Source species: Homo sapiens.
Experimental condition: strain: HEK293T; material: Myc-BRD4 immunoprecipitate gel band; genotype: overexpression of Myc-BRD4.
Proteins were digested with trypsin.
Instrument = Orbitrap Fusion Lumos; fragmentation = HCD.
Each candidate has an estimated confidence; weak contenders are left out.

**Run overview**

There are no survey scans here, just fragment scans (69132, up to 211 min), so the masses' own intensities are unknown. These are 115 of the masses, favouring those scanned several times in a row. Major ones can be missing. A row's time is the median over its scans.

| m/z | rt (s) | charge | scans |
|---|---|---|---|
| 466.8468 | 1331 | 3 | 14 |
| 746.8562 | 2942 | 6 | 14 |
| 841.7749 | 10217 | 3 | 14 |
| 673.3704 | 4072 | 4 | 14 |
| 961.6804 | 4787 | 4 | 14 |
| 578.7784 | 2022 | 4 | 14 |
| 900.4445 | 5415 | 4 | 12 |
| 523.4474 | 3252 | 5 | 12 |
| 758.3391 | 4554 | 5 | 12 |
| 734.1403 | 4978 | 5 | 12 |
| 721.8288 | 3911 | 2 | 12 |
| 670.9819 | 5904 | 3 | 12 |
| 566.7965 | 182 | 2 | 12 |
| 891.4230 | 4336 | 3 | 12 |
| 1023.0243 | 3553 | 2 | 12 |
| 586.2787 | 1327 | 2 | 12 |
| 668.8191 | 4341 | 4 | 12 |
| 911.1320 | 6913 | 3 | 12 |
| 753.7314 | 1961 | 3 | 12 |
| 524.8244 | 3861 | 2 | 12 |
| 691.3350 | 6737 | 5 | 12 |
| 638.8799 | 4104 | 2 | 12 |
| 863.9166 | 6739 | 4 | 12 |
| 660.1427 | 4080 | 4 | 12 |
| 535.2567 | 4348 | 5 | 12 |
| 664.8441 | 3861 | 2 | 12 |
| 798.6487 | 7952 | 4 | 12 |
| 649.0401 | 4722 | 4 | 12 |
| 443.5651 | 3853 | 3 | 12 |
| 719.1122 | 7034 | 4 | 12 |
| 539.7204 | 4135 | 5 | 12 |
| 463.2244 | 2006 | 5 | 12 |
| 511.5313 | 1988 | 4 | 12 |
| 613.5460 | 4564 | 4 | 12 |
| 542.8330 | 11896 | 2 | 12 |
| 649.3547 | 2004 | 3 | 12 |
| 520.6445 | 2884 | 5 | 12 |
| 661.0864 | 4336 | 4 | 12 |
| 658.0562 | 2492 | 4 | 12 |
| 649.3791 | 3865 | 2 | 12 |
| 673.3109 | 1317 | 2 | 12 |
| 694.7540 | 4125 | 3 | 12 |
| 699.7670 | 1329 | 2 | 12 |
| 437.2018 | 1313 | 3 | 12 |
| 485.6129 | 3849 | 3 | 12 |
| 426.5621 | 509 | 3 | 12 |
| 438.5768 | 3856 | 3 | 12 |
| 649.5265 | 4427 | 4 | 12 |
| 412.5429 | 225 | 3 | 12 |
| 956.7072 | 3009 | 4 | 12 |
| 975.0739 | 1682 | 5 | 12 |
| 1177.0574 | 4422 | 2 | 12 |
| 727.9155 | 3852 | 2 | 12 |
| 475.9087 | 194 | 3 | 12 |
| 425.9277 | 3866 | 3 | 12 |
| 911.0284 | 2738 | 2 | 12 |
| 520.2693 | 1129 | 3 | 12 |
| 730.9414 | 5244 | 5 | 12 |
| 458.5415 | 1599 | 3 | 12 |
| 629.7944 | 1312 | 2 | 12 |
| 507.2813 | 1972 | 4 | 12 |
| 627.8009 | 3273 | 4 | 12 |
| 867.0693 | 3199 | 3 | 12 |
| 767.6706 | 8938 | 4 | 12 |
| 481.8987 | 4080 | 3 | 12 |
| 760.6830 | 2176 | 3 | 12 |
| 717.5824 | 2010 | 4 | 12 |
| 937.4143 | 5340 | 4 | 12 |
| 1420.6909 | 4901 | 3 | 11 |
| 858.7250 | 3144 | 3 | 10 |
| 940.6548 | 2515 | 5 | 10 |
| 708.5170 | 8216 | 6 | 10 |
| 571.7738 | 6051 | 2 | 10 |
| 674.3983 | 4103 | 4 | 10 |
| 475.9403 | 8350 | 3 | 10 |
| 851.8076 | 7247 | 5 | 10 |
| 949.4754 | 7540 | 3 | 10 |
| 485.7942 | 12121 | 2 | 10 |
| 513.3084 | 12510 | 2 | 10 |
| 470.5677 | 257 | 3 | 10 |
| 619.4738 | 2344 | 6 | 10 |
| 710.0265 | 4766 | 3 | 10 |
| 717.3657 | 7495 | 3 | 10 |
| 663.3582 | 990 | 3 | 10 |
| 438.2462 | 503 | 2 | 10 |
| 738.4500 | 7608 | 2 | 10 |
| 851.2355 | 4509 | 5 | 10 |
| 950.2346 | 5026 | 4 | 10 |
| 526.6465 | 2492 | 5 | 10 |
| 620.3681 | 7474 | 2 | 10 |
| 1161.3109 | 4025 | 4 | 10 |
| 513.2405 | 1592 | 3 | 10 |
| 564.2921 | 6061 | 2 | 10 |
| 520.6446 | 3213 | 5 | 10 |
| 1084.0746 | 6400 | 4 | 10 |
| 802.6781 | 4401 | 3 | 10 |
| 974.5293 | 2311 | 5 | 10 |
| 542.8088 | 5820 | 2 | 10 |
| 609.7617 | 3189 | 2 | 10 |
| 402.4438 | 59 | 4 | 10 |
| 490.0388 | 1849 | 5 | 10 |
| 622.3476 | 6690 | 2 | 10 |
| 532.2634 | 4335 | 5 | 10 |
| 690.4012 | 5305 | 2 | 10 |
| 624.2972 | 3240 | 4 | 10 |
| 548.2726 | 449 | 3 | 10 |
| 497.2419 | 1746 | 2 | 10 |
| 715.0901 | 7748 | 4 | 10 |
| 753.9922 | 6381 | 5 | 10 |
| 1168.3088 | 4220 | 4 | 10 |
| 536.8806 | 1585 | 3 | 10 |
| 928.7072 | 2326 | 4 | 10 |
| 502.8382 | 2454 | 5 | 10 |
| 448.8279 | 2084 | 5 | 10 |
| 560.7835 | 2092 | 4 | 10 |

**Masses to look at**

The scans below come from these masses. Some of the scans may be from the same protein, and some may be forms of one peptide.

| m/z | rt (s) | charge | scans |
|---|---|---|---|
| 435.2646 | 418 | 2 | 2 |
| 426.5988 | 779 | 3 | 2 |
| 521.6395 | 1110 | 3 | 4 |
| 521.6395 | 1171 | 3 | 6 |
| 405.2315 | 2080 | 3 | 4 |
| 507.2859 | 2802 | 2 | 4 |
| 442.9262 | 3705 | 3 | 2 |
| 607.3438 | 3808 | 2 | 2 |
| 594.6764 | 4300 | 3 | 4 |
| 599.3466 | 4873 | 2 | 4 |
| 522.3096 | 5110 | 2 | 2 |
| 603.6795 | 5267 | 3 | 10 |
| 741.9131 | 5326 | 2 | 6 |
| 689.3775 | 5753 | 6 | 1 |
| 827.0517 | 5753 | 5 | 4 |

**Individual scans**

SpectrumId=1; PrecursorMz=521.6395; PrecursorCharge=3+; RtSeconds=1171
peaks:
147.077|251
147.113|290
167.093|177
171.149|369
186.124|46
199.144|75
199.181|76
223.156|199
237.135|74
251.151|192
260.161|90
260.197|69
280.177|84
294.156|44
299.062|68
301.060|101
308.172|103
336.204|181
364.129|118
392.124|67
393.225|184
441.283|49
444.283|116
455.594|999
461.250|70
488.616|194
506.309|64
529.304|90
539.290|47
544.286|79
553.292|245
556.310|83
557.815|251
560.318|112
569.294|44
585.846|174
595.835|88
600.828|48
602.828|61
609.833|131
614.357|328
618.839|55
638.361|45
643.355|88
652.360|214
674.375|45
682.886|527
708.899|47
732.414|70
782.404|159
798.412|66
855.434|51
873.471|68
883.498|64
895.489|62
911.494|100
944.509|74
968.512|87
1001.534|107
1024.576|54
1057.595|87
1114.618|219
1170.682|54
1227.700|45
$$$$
Candidate: VVH[+57.0215]IIQSREPSLK
Chance of being right: 40%
Competing matches: VVHIIQSRE[+57.0215]PSLK, 35%
The doubt is over which residue is modified.
Assignments for the leading candidate:
y1 147.11
a2 171.15
b2 199.14
y2 260.20
b3 393.23
y4 444.28
y11(3+) 455.59
y12(3+) 488.62
b4 506.31
y9(2+) 529.30
b9(2+) 560.32
y10(2+) 585.85
b11-H2O(2+) 643.36
b11(2+) 652.36
y11-NH3(2+) 674.38
y11(2+) 682.89
b12(2+) 708.90
y12(2+) 732.41
y8 944.51
y9 1057.60
y10 1170.68

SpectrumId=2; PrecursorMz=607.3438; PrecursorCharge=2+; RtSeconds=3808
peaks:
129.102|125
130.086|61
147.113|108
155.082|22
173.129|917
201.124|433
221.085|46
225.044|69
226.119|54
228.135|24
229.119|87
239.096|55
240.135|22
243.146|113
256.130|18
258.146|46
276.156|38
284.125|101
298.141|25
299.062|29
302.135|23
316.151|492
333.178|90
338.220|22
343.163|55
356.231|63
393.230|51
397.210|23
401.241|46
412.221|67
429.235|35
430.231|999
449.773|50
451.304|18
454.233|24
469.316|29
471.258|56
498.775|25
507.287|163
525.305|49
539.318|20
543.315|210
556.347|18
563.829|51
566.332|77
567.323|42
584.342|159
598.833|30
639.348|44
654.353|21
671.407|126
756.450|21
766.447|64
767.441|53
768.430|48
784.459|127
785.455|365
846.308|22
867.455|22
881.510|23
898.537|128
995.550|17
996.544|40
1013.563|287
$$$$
Candidate: SLDINKLPGEK
Chance of being right: 99%
Assignments:
y1-H2O 129.10
y1-NH3 130.09
y1 147.11
internal-PG 155.08
a2 173.13
b2 201.12
internal-IN 228.14
internal-LD 229.12
internal-NK 243.15
y2-H2O 258.15
y2 276.16
internal-PGE 284.13
b3-H2O 298.14
b3 316.15
y3 333.18
internal-DIN 343.16
internal-INK 356.23
y7(2+) 393.23
internal-LPGE 397.21
a4 401.24
y4-H2O 412.22
b4 429.24
y4 430.23
y8(2+) 449.77
internal-INKL 469.32
internal-DINK 471.26
y9-NH3(2+) 498.78
y9(2+) 507.29
y5-H2O 525.31
y5 543.32
y10(2+) 563.83
prec-NH3(2+) 598.83
b6-NH3 654.35
y6 671.41
b7-H2O 766.45
y7-NH3 768.43
b7 784.46
y7 785.46
b8 881.51
y8 898.54
y9-H2O 995.55
y9-NH3 996.54
y9 1013.56

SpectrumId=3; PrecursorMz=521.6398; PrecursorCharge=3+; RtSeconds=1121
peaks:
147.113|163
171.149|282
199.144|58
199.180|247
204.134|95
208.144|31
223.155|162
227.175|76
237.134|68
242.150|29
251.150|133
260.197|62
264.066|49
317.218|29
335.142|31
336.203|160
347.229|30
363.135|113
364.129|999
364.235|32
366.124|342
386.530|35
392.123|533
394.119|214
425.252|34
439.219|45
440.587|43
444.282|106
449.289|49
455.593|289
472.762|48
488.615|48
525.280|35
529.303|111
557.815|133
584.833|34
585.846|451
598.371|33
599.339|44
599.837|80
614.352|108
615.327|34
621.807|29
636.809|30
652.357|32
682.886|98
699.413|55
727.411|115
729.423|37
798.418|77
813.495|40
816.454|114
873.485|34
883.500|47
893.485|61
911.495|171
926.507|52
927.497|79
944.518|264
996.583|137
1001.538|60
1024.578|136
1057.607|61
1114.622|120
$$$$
Candidate: unidentified

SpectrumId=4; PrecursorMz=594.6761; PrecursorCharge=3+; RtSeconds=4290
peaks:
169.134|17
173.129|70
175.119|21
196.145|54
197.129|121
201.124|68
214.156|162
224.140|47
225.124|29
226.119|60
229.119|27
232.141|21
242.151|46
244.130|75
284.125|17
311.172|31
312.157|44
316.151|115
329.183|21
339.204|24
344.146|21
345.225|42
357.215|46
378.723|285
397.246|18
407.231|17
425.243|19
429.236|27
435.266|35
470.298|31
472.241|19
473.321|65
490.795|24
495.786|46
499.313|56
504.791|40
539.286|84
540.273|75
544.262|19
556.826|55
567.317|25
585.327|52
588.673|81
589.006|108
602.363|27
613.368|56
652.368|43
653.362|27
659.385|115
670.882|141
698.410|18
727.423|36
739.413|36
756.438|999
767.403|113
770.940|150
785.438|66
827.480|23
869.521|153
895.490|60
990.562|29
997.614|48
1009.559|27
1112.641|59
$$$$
Candidate: QLSLDIN[+0.9840]KLPGEKLGR
Chance of being right: 99%
Assignments:
internal-LS-CO 173.13
y1 175.12
internal-LS 201.12
a2 214.16
b2-H2O 224.14
b2-NH3 225.12
internal-LD 229.12
y2 232.14
b2 242.15
internal-N[+0.9840]K 244.13
internal-PGE 284.13
b3-H2O 311.17
b3-NH3 312.16
internal-SLD 316.15
b3 329.18
internal-DIN[+0.9840] 344.15
y3 345.23
internal-IN[+0.9840]K 357.22
y7(2+) 378.72
b4-NH3 425.24
internal-LSLD 429.24
y8(2+) 435.27
internal-IN[+0.9840]KL 470.30
internal-DIN[+0.9840]K 472.24
y4 473.32
y9-NH3(2+) 490.80
y9(2+) 499.31
b9-H2O(2+) 504.79
b5-H2O 539.29
b5-NH3 540.27
y10(2+) 556.83
prec-H2O(3+) 588.67
prec-NH3(3+) 589.01
y5 602.36
y11(2+) 613.37
b6-H2O 652.37
y6 659.39
y12(2+) 670.88
y13(2+) 727.42
y7-NH3 739.41
y7 756.44
b7-H2O 767.40
y14(2+) 770.94
y15(2+) 827.48
y8 869.52
b8-H2O 895.49
y9 997.61
b9-NH3 1009.56
y10 1112.64

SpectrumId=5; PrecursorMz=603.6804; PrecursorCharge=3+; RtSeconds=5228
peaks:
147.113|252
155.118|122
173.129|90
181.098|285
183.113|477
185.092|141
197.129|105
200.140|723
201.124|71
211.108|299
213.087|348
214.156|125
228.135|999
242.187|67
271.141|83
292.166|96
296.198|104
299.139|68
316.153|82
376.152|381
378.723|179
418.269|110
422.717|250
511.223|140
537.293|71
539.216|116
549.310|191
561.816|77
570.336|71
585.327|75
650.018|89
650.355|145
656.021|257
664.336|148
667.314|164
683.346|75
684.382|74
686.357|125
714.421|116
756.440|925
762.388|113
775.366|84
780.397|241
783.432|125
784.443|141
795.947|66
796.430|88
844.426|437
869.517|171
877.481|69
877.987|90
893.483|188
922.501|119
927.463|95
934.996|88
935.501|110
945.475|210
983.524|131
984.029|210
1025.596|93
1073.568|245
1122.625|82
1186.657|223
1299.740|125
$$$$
Candidate: QLSLDINK[+27.9949]LPGEKLGR
Chance of being right: 40%
Assignments:
a2 214.16
y7(2+) 378.72
y10-NH3(2+) 561.82
y10(2+) 570.34
y5-NH3 585.33
y12(2+) 684.38
y7 756.44
y14(2+) 784.44
y8 869.52
b8-H2O 922.50
y9 1025.60
y10-NH3 1122.63

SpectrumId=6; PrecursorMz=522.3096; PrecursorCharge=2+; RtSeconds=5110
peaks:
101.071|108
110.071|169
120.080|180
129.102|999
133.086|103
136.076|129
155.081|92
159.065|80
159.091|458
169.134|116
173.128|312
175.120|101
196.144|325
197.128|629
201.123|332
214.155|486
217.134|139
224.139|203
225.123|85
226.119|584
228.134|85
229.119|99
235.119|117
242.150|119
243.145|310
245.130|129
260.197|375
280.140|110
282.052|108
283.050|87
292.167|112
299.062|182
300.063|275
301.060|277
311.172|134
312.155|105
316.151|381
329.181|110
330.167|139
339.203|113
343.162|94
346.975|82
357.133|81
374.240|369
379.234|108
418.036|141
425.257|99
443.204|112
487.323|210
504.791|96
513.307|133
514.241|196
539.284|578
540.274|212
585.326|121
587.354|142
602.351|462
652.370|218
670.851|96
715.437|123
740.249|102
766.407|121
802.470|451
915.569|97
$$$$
Compared with scan 4, this peptide measures about 738.40 Da lighter. Shared peaks include that scan's b2 and b3. Shifted by that mass: scan 4's y10 to 374.24 (y3 here).
Candidate: QLSLDINKL
Chance of being right: 99%
Assignments:
a1 101.07
a2 214.16
b2-H2O 224.14
b2-NH3 225.12
b2 242.15
y2 260.20
b3-H2O 311.17
b3-NH3 312.16
internal-SLD 316.15
b3 329.18
internal-DIN 343.16
y3 374.24
y4 487.32
prec-H2O(2+) 513.31
b5-H2O 539.28
y5-NH3 585.33
y5 602.35
b6-H2O 652.37
y6 715.44
b7-H2O 766.41
y7 802.47

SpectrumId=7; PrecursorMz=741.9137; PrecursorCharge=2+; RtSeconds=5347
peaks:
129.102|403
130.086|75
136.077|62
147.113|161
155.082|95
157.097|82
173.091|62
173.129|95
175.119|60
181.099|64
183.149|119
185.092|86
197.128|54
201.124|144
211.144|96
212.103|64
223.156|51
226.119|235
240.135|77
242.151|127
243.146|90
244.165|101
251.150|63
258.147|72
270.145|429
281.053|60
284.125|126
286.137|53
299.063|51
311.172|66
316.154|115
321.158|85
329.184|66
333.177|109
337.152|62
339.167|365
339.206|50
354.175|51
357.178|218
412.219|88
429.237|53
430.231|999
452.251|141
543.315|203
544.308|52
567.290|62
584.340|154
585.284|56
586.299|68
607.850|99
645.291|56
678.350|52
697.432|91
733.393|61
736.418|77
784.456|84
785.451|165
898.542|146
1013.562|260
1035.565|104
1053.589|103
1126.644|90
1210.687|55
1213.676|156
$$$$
Relative to scan 2, this peptide measures about 269.14 Da heavier. Recurring here: that scan's y1, y3, y4, y5, y7, y8 and y9. Moved by the same mass: that scan's b3 to 585.28 (b5 here), b7 to 1053.59 (b9 here).
Candidate: [+27.9949]-QLSLDINKLPGEK
Chance of being right: 90%
Assignments:
y1-H2O 129.10
y1-NH3 130.09
y1 147.11
internal-PG 155.08
internal-LS-CO 173.13
internal-LP-CO 183.15
internal-LS 201.12
internal-LP 211.14
a2 242.15
internal-NK 243.15
y2-H2O 258.15
b2 270.15
internal-PGE 284.13
y3-NH3 316.15
a3 329.18
y3 333.18
b3-H2O 339.17
b3 357.18
y4-H2O 412.22
internal-LSLD 429.24
y4 430.23
b4-H2O 452.25
y5 543.32
b5 585.28
prec-NH3(2+) 733.39
y7 785.45
y8 898.54
y9 1013.56
b9 1053.59
y10 1126.64
y11 1213.68

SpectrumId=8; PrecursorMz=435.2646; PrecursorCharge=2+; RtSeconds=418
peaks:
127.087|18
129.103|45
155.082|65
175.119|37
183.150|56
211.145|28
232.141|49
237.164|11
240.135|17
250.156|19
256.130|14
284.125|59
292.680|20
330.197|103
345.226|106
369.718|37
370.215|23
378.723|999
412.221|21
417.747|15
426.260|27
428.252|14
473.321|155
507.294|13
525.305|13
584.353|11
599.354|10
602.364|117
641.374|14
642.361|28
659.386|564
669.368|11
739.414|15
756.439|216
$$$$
Relative to scan 4, this peptide measures about 912.49 Da lighter. Recurring here: that scan's y1, y2, y3, y4, y5, y6, y7 and y7(2+).
Candidate: LPGEKLGR
Chance of being right: 99%
Assignments:
internal-PG-CO 127.09
internal-PG 155.08
y1 175.12
a2 183.15
b2 211.15
y2 232.14
y4(2+) 237.16
b3-H2O 250.16
internal-PGE 284.13
y5-H2O(2+) 292.68
y6(2+) 330.20
y3 345.23
y7-H2O(2+) 369.72
y7(2+) 378.72
internal-PGEK 412.22
prec-H2O(2+) 426.26
internal-GEKL 428.25
y4 473.32
b5-H2O 507.29
b5 525.31
y5-H2O 584.35
y5 602.36
y6-H2O 641.37
y6-NH3 642.36
y6 659.39
y7-NH3 739.41
y7 756.44

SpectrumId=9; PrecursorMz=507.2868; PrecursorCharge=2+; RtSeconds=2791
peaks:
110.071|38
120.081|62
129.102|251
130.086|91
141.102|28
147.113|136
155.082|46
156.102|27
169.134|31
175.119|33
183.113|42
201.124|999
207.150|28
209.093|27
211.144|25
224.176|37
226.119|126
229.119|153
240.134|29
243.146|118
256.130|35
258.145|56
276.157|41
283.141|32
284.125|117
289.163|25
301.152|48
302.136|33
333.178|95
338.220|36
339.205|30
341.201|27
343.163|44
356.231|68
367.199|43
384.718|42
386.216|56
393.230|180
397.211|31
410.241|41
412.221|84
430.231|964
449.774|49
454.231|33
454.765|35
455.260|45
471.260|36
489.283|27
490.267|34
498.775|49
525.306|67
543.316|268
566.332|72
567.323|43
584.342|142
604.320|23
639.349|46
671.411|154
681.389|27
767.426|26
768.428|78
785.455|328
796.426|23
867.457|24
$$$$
Compared with scan 2, the neutral mass is about 200.11 Da lighter. Recurring here: scan 2's y2, y3, y4, y5, y6, y7, y7(2+) and y8(2+). Moved by the same mass: scan 2's b4 to 229.12 (b2 here), b7 to 584.34 (b5 here), b8 to 681.39 (b6 here).
Candidate: DINKLPGEK
Chance of being right: 99%
Assignments:
y1-H2O 129.10
y1-NH3 130.09
y1 147.11
internal-PG 155.08
a2 201.12
internal-LP 211.14
b2 229.12
internal-NK 243.15
y2-H2O 258.15
y2 276.16
internal-PGE 284.13
y3 333.18
b6(2+) 341.20
b3 343.16
internal-INK 356.23
y7-NH3(2+) 384.72
y7(2+) 393.23
internal-LPGE 397.21
y4-H2O 412.22
y4 430.23
y8(2+) 449.77
b4-NH3 454.23
b4 471.26
prec-NH3(2+) 498.78
y5-H2O 525.31
y5 543.32
b5-H2O 566.33
b5 584.34
y6 671.41
b6 681.39
y7-NH3 768.43
y7 785.46
b8 867.46

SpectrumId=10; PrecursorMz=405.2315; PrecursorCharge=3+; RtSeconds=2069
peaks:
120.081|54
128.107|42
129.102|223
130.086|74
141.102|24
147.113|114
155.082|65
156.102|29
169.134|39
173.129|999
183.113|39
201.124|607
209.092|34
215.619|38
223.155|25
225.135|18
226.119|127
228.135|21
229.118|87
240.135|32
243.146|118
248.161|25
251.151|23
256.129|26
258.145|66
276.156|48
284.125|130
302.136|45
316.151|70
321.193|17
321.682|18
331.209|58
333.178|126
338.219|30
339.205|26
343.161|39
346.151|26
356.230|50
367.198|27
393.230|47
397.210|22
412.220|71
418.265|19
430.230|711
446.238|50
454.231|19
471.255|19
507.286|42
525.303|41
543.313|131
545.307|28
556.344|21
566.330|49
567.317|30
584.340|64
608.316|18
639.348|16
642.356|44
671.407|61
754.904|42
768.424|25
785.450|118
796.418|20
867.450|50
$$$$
Same neutral mass as scan 2, in a different charge state, but 29 min earlier. Shared peaks include that scan's y2, y3, y4, y5, y6, y7, y7(2+) and y9(2+).
Candidate: SLDINKLPGEK
Chance of being right: 99%
Assignments:
y1-H2O 129.10
y1-NH3 130.09
y1 147.11
internal-PG 155.08
a2 173.13
b2-H2O 183.11
b2 201.12
y4(2+) 215.62
internal-IN 228.14
internal-LD 229.12
internal-NK 243.15
y2-H2O 258.15
y2 276.16
internal-PGE 284.13
b3 316.15
y3 333.18
internal-DIN 343.16
internal-INK 356.23
y7(2+) 393.23
internal-LPGE 397.21
y4-H2O 412.22
y4 430.23
internal-DINK 471.26
y9(2+) 507.29
y5-H2O 525.30
y5 543.31
y6 671.41
y7-NH3 768.42
y7 785.45

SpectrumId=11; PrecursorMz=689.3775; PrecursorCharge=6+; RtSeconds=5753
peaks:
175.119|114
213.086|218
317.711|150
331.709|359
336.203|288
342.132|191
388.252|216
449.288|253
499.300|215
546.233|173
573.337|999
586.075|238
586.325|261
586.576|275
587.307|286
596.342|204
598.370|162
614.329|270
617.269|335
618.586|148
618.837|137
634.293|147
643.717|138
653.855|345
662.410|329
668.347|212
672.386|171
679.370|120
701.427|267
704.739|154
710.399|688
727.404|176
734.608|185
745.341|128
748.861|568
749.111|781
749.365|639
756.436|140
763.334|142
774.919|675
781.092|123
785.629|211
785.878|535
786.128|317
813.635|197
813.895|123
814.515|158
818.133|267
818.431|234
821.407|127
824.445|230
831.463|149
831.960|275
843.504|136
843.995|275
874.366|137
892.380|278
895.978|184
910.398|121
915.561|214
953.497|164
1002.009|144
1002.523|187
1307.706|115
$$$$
Candidate: LGRVVHIIQSREPSLKNSNPDEIEIDFETLKPSTLR
Chance of being right: 90%
Assignments:
y1 175.12
b6(2+) 331.71
internal-VVH 336.20
internal-PDE 342.13
b7(2+) 388.25
y8-H2O(2+) 449.29
y5 573.34
y10(2+) 596.34
y11(2+) 653.86
b6 662.41
y17(3+) 668.35
b18(3+) 672.39
y6 701.43
y12(2+) 710.40
y13(2+) 774.92
b21(3+) 781.09
y7 814.52
y14(2+) 831.46
y14(2+) isotope 831.96
b15(2+) 843.50
y15(2+) 895.98
y8 915.56
y16(2+) 953.50
y17(2+) 1002.01

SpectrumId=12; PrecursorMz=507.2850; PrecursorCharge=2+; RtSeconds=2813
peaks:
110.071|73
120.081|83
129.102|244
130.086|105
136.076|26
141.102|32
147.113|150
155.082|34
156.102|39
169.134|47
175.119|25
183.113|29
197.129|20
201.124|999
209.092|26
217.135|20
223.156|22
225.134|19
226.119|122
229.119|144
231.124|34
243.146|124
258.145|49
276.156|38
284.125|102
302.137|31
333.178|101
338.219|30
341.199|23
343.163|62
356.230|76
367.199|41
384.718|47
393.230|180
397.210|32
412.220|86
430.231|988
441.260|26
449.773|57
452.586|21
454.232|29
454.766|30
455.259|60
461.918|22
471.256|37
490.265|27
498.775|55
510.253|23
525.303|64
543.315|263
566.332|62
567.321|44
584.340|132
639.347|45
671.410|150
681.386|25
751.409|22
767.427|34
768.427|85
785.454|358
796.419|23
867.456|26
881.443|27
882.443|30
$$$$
The same precursor as scan 9 and at about the same time. Shared peaks include that scan's y2, y3, y4, y5, y6, y7, y7(2+) and y8(2+).
Candidate: DINKLPGEK
Chance of being right: 99%
Assignments:
y1-H2O 129.10
y1-NH3 130.09
y1 147.11
internal-PG 155.08
a2 201.12
b2 229.12
internal-NK 243.15
y2-H2O 258.15
y2 276.16
internal-PGE 284.13
y3 333.18
b6(2+) 341.20
b3 343.16
internal-INK 356.23
y7-NH3(2+) 384.72
y7(2+) 393.23
internal-LPGE 397.21
y4-H2O 412.22
y4 430.23
y8-NH3(2+) 441.26
y8(2+) 449.77
b4-NH3 454.23
b4 471.26
prec-NH3(2+) 498.78
y5-H2O 525.30
y5 543.32
b5-H2O 566.33
b5 584.34
y6 671.41
y7-NH3 768.43
y7 785.45
b8 867.46

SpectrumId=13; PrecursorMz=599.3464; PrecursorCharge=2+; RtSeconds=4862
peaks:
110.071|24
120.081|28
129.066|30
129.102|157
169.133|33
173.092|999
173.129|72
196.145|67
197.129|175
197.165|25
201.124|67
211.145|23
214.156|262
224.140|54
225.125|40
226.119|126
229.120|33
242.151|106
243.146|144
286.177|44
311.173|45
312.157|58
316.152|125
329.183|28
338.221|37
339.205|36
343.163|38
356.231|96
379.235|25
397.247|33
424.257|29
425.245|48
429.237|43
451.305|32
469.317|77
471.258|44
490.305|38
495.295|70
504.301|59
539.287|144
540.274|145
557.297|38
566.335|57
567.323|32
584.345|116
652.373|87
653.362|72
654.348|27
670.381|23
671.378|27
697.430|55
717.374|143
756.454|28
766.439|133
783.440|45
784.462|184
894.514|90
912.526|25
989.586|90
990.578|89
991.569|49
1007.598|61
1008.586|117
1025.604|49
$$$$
Candidate: QLSLDINKLPG
Chance of being right: 99%
Assignments:
y2 173.09
internal-LS-CO 173.13
internal-LS 201.12
internal-LP 211.15
a2 214.16
b2-H2O 224.14
b2-NH3 225.13
internal-LD 229.12
b2 242.15
internal-NK 243.15
y3 286.18
b3-H2O 311.17
b3-NH3 312.16
internal-SLD 316.15
b3 329.18
internal-DIN 343.16
internal-INK 356.23
y4-NH3 397.25
b4-H2O 424.26
b4-NH3 425.25
internal-LSLD 429.24
internal-INKL 469.32
internal-DINK 471.26
b9-H2O(2+) 504.30
b5-H2O 539.29
b5-NH3 540.27
b5 557.30
b6-H2O 652.37
b6 670.38
b8-H2O 894.51
b8 912.53
b9-H2O 1007.60
b9-NH3 1008.59
b9 1025.60

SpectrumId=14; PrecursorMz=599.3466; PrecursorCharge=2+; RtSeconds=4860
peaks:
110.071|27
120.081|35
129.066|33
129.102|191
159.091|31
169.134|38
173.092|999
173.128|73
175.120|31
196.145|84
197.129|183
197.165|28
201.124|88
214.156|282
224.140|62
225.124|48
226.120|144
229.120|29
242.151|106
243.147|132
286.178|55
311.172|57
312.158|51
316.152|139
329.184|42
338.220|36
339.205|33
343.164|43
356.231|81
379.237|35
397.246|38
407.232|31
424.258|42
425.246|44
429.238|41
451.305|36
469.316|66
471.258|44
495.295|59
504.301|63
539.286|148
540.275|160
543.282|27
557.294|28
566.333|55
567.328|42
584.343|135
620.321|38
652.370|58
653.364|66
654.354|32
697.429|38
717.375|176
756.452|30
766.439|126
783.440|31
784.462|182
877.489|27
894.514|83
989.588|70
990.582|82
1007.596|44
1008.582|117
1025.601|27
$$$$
The same precursor as scan 13 and at about the same time. Shared peaks include that scan's b2, b3, b5, b9, y2 and y3.
Candidate: QLSLDINKLPG
Chance of being right: 99%
Assignments:
y2 173.09
internal-LS-CO 173.13
internal-LS 201.12
a2 214.16
b2-H2O 224.14
b2-NH3 225.12
internal-LD 229.12
b2 242.15
internal-NK 243.15
y3 286.18
b3-H2O 311.17
b3-NH3 312.16
internal-SLD 316.15
b3 329.18
internal-DIN 343.16
internal-INK 356.23
y4-NH3 397.25
b4-H2O 424.26
b4-NH3 425.25
internal-LSLD 429.24
internal-INKL 469.32
internal-DINK 471.26
b9-H2O(2+) 504.30
b5-H2O 539.29
b5-NH3 540.28
b5 557.29
b6-H2O 652.37
b8-H2O 894.51
b9-H2O 1007.60
b9-NH3 1008.58
b9 1025.60

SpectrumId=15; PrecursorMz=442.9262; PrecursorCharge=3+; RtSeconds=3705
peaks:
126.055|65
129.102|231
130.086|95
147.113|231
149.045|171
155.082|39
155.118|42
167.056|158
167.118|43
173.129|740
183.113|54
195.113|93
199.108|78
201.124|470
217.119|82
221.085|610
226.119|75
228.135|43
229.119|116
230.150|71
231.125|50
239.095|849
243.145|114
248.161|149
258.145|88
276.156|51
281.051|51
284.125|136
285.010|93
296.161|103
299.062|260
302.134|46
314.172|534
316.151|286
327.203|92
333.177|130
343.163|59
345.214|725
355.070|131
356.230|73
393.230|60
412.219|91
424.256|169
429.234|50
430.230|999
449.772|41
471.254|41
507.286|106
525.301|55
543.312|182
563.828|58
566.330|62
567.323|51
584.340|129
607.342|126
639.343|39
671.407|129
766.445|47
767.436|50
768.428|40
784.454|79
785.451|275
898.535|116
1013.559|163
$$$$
Against scan 2, this peptide measures about 113.08 Da heavier. The peaks in common include that scan's y6, y7, y7(2+), y8, y8(2+), y9, y9(2+) and y10(2+). Shifted by that mass: scan 2's b3 to 429.23 (b4 here).
Candidate: LSLDINKLPGEK
Chance of being right: 99%
Assignments:
y1-H2O 129.10
y1-NH3 130.09
y1 147.11
internal-PG 155.08
a2 173.13
b2-H2O 183.11
b2 201.12
internal-IN 228.14
internal-LD 229.12
internal-NK 243.15
y2-H2O 258.15
y2 276.16
internal-PGE 284.13
y3-NH3 316.15
y6-H2O(2+) 327.20
y3 333.18
internal-DIN 343.16
internal-INK 356.23
y7(2+) 393.23
y4-H2O 412.22
b4 429.23
y4 430.23
y8(2+) 449.77
internal-DINK 471.25
y9(2+) 507.29
y5-H2O 525.30
y5 543.31
y10(2+) 563.83
y11(2+) 607.34
y6 671.41
b7-H2O 766.45
b7-NH3 767.44
y7-NH3 768.43
b7 784.45
y7 785.45
y8 898.54
y9 1013.56

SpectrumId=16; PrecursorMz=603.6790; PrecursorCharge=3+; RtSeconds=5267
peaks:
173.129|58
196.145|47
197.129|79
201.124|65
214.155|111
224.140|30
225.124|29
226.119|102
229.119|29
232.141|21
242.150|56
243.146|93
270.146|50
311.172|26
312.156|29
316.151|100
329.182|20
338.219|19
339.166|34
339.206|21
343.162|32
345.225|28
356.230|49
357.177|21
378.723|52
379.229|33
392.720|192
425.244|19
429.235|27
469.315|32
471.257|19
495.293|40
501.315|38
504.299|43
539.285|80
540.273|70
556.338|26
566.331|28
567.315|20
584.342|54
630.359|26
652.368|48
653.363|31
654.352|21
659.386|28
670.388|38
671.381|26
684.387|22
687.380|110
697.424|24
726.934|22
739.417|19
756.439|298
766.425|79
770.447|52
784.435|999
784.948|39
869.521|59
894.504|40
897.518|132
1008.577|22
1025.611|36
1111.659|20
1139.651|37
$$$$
Candidate: unassigned

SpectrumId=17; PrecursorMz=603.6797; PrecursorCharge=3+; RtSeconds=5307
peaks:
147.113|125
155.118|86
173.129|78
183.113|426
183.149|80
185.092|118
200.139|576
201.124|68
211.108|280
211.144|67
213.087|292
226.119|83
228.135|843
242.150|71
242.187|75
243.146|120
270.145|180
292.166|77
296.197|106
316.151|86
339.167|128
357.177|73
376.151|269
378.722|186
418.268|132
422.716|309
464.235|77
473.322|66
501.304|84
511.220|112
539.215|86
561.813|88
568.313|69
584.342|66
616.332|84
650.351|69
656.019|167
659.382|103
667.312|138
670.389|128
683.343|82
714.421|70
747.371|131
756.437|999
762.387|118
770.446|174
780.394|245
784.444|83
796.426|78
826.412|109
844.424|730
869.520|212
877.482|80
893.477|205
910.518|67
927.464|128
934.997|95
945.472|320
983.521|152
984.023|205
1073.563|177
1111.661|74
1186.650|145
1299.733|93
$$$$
Against scan 7, the neutral mass is about 326.20 Da heavier. The peaks in common include scan 7's b2 and b3. Shifted by that mass: scan 7's y1 to 473.32 (y4 here), y3 to 659.38 (y6 here), y4 to 756.44 (y7 here), y5 to 869.52 (y8 here), y7 to 1111.66 (y10 here).
Candidate: [+27.9949]-QLSLDINKLPGEKLGR
Chance of being right: 80%
Competing matches: QLS[+27.9949]LDINKLPGEKLGR, 5%
The doubt is over which residue is modified.
Assignments for the leading candidate:
a2 242.15
b2 270.15
internal-SLD 316.15
b3-H2O 339.17
b3 357.18
y7(2+) 378.72
y4 473.32
y6 659.38
y12(2+) 670.39
y7 756.44
y14(2+) 770.45
y8 869.52
y10 1111.66

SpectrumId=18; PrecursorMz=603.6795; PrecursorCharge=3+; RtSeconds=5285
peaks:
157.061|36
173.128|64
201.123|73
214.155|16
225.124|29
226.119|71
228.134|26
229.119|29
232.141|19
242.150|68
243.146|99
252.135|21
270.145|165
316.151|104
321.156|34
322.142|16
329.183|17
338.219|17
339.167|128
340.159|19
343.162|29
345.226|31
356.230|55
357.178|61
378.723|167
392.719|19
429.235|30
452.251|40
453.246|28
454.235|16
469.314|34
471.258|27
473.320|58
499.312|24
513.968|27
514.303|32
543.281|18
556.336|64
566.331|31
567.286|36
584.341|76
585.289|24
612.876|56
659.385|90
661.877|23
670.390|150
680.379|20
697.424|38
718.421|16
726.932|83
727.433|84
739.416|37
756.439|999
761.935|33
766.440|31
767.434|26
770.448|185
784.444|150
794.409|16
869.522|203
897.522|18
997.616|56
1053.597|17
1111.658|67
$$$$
Relative to scan 7, this peptide measures about 326.20 Da heavier. Shared peaks include that scan's b2, b3, b5 and b9. Shifted by that mass: that scan's y1 to 473.32 (y4 here), y3 to 659.39 (y6 here), y4 to 756.44 (y7 here), y5 to 869.52 (y8 here), y7 to 1111.66 (y10 here).
Candidate: [+27.9949]-QLSLDINKLPGEKLGR
Chance of being right: 85%
Assignments:
b1 157.06
internal-LS-CO 173.13
internal-LS 201.12
internal-IN 228.13
internal-LD 229.12
y2 232.14
a2 242.15
internal-NK 243.15
b2-H2O 252.14
b2 270.15
internal-SLD 316.15
a3 329.18
b3-H2O 339.17
internal-DIN 343.16
y3 345.23
internal-INK 356.23
b3 357.18
y7(2+) 378.72
internal-LSLD 429.24
b4-H2O 452.25
internal-INKL 469.31
internal-DINK 471.26
y4 473.32
y9(2+) 499.31
y14(3+) 513.97
y14(3+) isotope 514.30
y10(2+) 556.34
b5 585.29
y11(2+) 612.88
y6 659.39
y12-NH3(2+) 661.88
y12(2+) 670.39
y13-NH3(2+) 718.42
y13(2+) 726.93
y13(2+) isotope 727.43
y7-NH3 739.42
y7 756.44
y14-NH3(2+) 761.94
y14(2+) 770.45
b7-H2O 794.41
y8 869.52
y9 997.62
b9 1053.60
y10 1111.66

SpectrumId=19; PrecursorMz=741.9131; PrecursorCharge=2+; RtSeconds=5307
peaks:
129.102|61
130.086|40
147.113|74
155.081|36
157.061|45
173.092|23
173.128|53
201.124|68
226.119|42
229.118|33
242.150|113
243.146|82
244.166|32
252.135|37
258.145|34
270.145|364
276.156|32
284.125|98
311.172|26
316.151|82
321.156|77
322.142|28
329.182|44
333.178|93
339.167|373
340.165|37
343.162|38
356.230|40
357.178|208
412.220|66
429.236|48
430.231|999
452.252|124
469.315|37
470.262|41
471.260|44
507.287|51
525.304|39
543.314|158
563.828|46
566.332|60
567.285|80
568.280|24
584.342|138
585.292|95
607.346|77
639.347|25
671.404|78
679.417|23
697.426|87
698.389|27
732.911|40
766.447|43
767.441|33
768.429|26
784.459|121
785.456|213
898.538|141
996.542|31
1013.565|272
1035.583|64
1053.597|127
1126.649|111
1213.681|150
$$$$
Same precursor as scan 7. The peaks in common include scan 7's y3, y4, y5, y7, y8, y9, y10 and y11.
Candidate: [+27.9949]-QLSLDINKLPGEK
Chance of being right: 90%
Assignments:
y1-H2O 129.10
y1-NH3 130.09
y1 147.11
internal-PG 155.08
b1 157.06
internal-LS-CO 173.13
internal-LS 201.12
internal-LD 229.12
a2 242.15
internal-NK 243.15
b2-H2O 252.14
y2-H2O 258.15
b2 270.15
y2 276.16
internal-PGE 284.13
y3-NH3 316.15
a3 329.18
y3 333.18
b3-H2O 339.17
internal-DIN 343.16
internal-INK 356.23
b3 357.18
y4-H2O 412.22
internal-LSLD 429.24
y4 430.23
b4-H2O 452.25
internal-INKL 469.32
b4 470.26
internal-DINK 471.26
y9(2+) 507.29
y5-H2O 525.30
y5 543.31
y10(2+) 563.83
b5 585.29
y11(2+) 607.35
y6 671.40
prec-H2O(2+) 732.91
y7-H2O 767.44
y7-NH3 768.43
y7 785.46
y8 898.54
y9-NH3 996.54
y9 1013.57
b9-H2O 1035.58
b9 1053.60
y10 1126.65
y11 1213.68

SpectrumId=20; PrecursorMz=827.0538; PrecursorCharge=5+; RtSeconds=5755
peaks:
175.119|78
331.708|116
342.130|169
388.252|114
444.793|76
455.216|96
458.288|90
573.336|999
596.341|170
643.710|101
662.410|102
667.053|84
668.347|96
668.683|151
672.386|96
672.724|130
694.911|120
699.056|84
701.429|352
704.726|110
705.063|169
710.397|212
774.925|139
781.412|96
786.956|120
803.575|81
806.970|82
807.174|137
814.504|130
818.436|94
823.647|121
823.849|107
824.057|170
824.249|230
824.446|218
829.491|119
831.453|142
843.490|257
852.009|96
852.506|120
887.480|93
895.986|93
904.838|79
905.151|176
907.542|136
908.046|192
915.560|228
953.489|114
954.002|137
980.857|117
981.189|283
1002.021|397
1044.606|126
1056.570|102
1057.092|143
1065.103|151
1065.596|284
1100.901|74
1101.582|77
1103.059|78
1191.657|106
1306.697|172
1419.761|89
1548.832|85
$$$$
The same neutral mass as scan 11, at another charge and at about the same time. The peaks in common include that scan's y10(2+), y12(2+), y13(2+), y14(2+), y15(2+), y16(2+), y17(2+) and y17(3+).
Candidate: LGRVVHIIQSREPSLKNSNPDEIEIDFETLKPSTLR
Chance of being right: 99%
Assignments:
y1 175.12
b6(2+) 331.71
internal-PDE 342.13
b7(2+) 388.25
b8(2+) 444.79
internal-PDEI 455.22
y8(2+) 458.29
y5 573.34
y10(2+) 596.34
b6 662.41
y17(3+) 668.35
y17(3+) isotope 668.68
b18(3+) 672.39
b18(3+) isotope 672.72
b12(2+) 694.91
y6 701.43
y12(2+) 710.40
y13(2+) 774.93
b14(2+) 786.96
y7 814.50
prec-NH3(5+) 823.65
prec-NH3(5+) isotope 823.85
y14(2+) 831.45
b15(2+) 843.49
y15-NH3(2+) 887.48
y15(2+) 895.99
b16(2+) 907.54
b16(2+) isotope 908.05
y8 915.56
y16(2+) 953.49
b26(3+) 980.86
b26(3+) isotope 981.19
y17(2+) 1002.02
y9 1044.61
b19-NH3(2+) 1056.57
b19(2+) 1065.10
b19(2+) isotope 1065.60
y10 1191.66
y11 1306.70
y12 1419.76
y13 1548.83

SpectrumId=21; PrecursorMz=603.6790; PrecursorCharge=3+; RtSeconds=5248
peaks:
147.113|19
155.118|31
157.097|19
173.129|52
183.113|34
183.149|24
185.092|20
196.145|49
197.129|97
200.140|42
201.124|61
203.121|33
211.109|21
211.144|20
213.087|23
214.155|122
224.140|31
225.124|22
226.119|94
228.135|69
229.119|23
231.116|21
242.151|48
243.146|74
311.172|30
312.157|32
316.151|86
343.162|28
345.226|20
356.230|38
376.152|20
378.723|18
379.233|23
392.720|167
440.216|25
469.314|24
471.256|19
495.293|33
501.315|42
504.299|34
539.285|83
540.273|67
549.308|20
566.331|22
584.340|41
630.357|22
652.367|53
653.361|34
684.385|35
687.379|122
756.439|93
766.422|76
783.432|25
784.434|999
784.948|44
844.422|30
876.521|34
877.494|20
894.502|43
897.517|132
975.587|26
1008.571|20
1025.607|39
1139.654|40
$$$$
Against scan 4, the neutral mass is about 27.01 Da heavier. Shared peaks include that scan's b2 and y3. Moved by the same mass, divided by the ion's charge: that scan's y10 to 1139.65, y12(2+) to 684.39.
Candidate: QLSLDINKLPGEK[+27.9949]LGR
Chance of being right: 90%
Assignments:
internal-LS-CO 173.13
internal-LS-H2O 183.11
internal-LP-CO 183.15
internal-IN-CO 200.14
internal-LS 201.12
internal-LP 211.14
a2 214.16
b2-H2O 224.14
b2-NH3 225.12
internal-IN 228.14
internal-LD 229.12
b2 242.15
internal-NK 243.15
b3-H2O 311.17
b3-NH3 312.16
internal-SLD 316.15
internal-DIN 343.16
y3 345.23
internal-INK 356.23
y7(2+) 392.72
internal-PGEK[+27.9949] 440.22
internal-INKL 469.31
internal-DINK 471.26
y4 501.32
b9-H2O(2+) 504.30
b5-H2O 539.29
b5-NH3 540.27
y5 630.36
b6-H2O 652.37
y12(2+) 684.39
y6 687.38
b8-H2O 894.50
y8 897.52
b9-NH3 1008.57
b9 1025.61
y10 1139.65

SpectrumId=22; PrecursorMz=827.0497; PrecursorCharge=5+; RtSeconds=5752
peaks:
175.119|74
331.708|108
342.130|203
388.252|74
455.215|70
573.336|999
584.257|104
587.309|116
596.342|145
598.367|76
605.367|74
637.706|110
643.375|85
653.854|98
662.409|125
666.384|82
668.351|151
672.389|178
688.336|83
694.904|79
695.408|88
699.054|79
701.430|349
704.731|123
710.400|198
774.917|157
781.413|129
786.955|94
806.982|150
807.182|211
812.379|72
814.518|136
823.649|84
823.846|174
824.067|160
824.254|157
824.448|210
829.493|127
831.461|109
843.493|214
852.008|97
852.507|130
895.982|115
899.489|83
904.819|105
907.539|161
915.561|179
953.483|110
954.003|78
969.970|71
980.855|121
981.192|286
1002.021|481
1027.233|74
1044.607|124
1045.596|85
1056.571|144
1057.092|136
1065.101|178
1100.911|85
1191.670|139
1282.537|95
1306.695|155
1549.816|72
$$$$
The same neutral mass as scan 11, at another charge and at about the same time. Recurring here: scan 11's y11(2+), y12(2+), y13(2+), y14(2+), y15(2+), y16(2+), y17(2+) and y17(3+).
Candidate: LGRVVHIIQSREPSLKNSNPDEIEIDFETLKPSTLR
Chance of being right: 99%
Assignments:
y1 175.12
b6(2+) 331.71
internal-PDE 342.13
b7(2+) 388.25
internal-PDEI 455.22
y5 573.34
internal-PDEIE 584.26
y10(2+) 596.34
b16(3+) 605.37
b17(3+) 643.38
y11(2+) 653.85
b6 662.41
y17(3+) 668.35
b18(3+) 672.39
b12(2+) 694.90
b12(2+) isotope 695.41
y6 701.43
y12(2+) 710.40
y13(2+) 774.92
b14(2+) 786.96
y7 814.52
prec-NH3(5+) 823.65
prec-NH3(5+) isotope 823.85
y14(2+) 831.46
b15(2+) 843.49
y15(2+) 895.98
b24(3+) 904.82
b16(2+) 907.54
y8 915.56
y16(2+) 953.48
b26(3+) 980.86
b26(3+) isotope 981.19
y17(2+) 1002.02
y9 1044.61
b19(2+) 1065.10
y10 1191.67
y11 1306.70

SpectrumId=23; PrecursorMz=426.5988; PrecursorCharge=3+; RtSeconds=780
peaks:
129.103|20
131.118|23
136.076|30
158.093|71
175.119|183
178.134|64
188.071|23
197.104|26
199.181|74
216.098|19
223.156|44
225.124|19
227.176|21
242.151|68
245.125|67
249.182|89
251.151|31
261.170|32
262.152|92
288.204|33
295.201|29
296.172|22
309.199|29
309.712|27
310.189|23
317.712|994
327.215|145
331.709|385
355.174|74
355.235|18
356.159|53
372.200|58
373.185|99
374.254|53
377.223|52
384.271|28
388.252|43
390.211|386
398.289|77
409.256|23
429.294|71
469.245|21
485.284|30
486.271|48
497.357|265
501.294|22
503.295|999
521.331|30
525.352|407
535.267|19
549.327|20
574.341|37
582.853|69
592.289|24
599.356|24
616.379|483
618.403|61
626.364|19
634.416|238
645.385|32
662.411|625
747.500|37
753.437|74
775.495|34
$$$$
Against scan 22, the neutral mass is about 2853.44 Da lighter. The peaks in common include scan 22's b6, b6(2+), b7(2+) and y1.
Candidate: LGRVVHIIQSR
Chance of being right: 99%
Assignments:
y1-NH3 158.09
y1 175.12
internal-II-CO 199.18
internal-QS 216.10
internal-HI-CO 223.16
internal-II 227.18
internal-IQ 242.15
y2-NH3 245.13
internal-HI 251.15
y2 262.15
b3-NH3 310.19
b3 327.22
b6(2+) 331.71
internal-IIQ 355.24
y3-H2O 372.20
y3-NH3 373.19
y6(2+) 377.22
b7(2+) 388.25
y3 390.21
b4-NH3 409.26
y4-H2O 485.28
y4-NH3 486.27
a5 497.36
y4 503.30
b5 525.35
y10-NH3(2+) 574.34
y10(2+) 582.85
y5-NH3 599.36
y5 616.38
a6 634.42
b6-NH3 645.39
b6 662.41
a7 747.50
y6 753.44
b7 775.50

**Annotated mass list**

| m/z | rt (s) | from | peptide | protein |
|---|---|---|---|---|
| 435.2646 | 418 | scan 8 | LPGEKLGR | BRD4 (or a close relative) |
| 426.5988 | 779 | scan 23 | LGRVVHIIQSR | BRD4 (or a close relative) |
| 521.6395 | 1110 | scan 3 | no label | - |
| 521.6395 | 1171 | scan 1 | VVH[+57.0215]IIQSREPSLK (only a guess) | BRD4, if the peptide is right |
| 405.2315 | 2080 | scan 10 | SLDINKLPGEK | BRD4 (or a close relative) |
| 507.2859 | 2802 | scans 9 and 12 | DINKLPGEK | BRD4 (or a close relative) |
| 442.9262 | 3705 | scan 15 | LSLDINKLPGEK | BRD4 (or a close relative) |
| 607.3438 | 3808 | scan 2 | SLDINKLPGEK | BRD4 (or a close relative) |
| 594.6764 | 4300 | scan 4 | QLSLDIN[+0.9840]KLPGEKLGR | BRD4 (or a close relative) |
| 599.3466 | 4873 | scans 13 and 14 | QLSLDINKLPG | BRD4 (or a close relative) |
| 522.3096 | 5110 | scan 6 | QLSLDINKL | BRD4 (or a close relative) |
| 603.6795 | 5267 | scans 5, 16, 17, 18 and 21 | QLSLDINKLPGEK[+27.9949]LGR | BRD4 (or a close relative) |
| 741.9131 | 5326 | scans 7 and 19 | [+27.9949]-QLSLDINKLPGEK | BRD4 (or a close relative) |
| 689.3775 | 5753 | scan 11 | LGRVVHIIQSREPSLKNSNPDEIEIDFETLKPSTLR | BRD4 |
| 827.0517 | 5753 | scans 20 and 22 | LGRVVHIIQSREPSLKNSNPDEIEIDFETLKPSTLR | BRD4 |

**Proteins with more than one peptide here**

- Scans 2, 4, 6, 7, 8, 9, 10, 11, 12, 13, 14, 15, 17, 18, 19, 20, 21, 22 and 23: 10 peptides of Bromodomain-containing protein 4 (BRD4, O60885). These scans cover residues 617-665 of its 1362 residues. 9 of the peptides could also come from a close relative. Scans 1 and 5 may belong here too.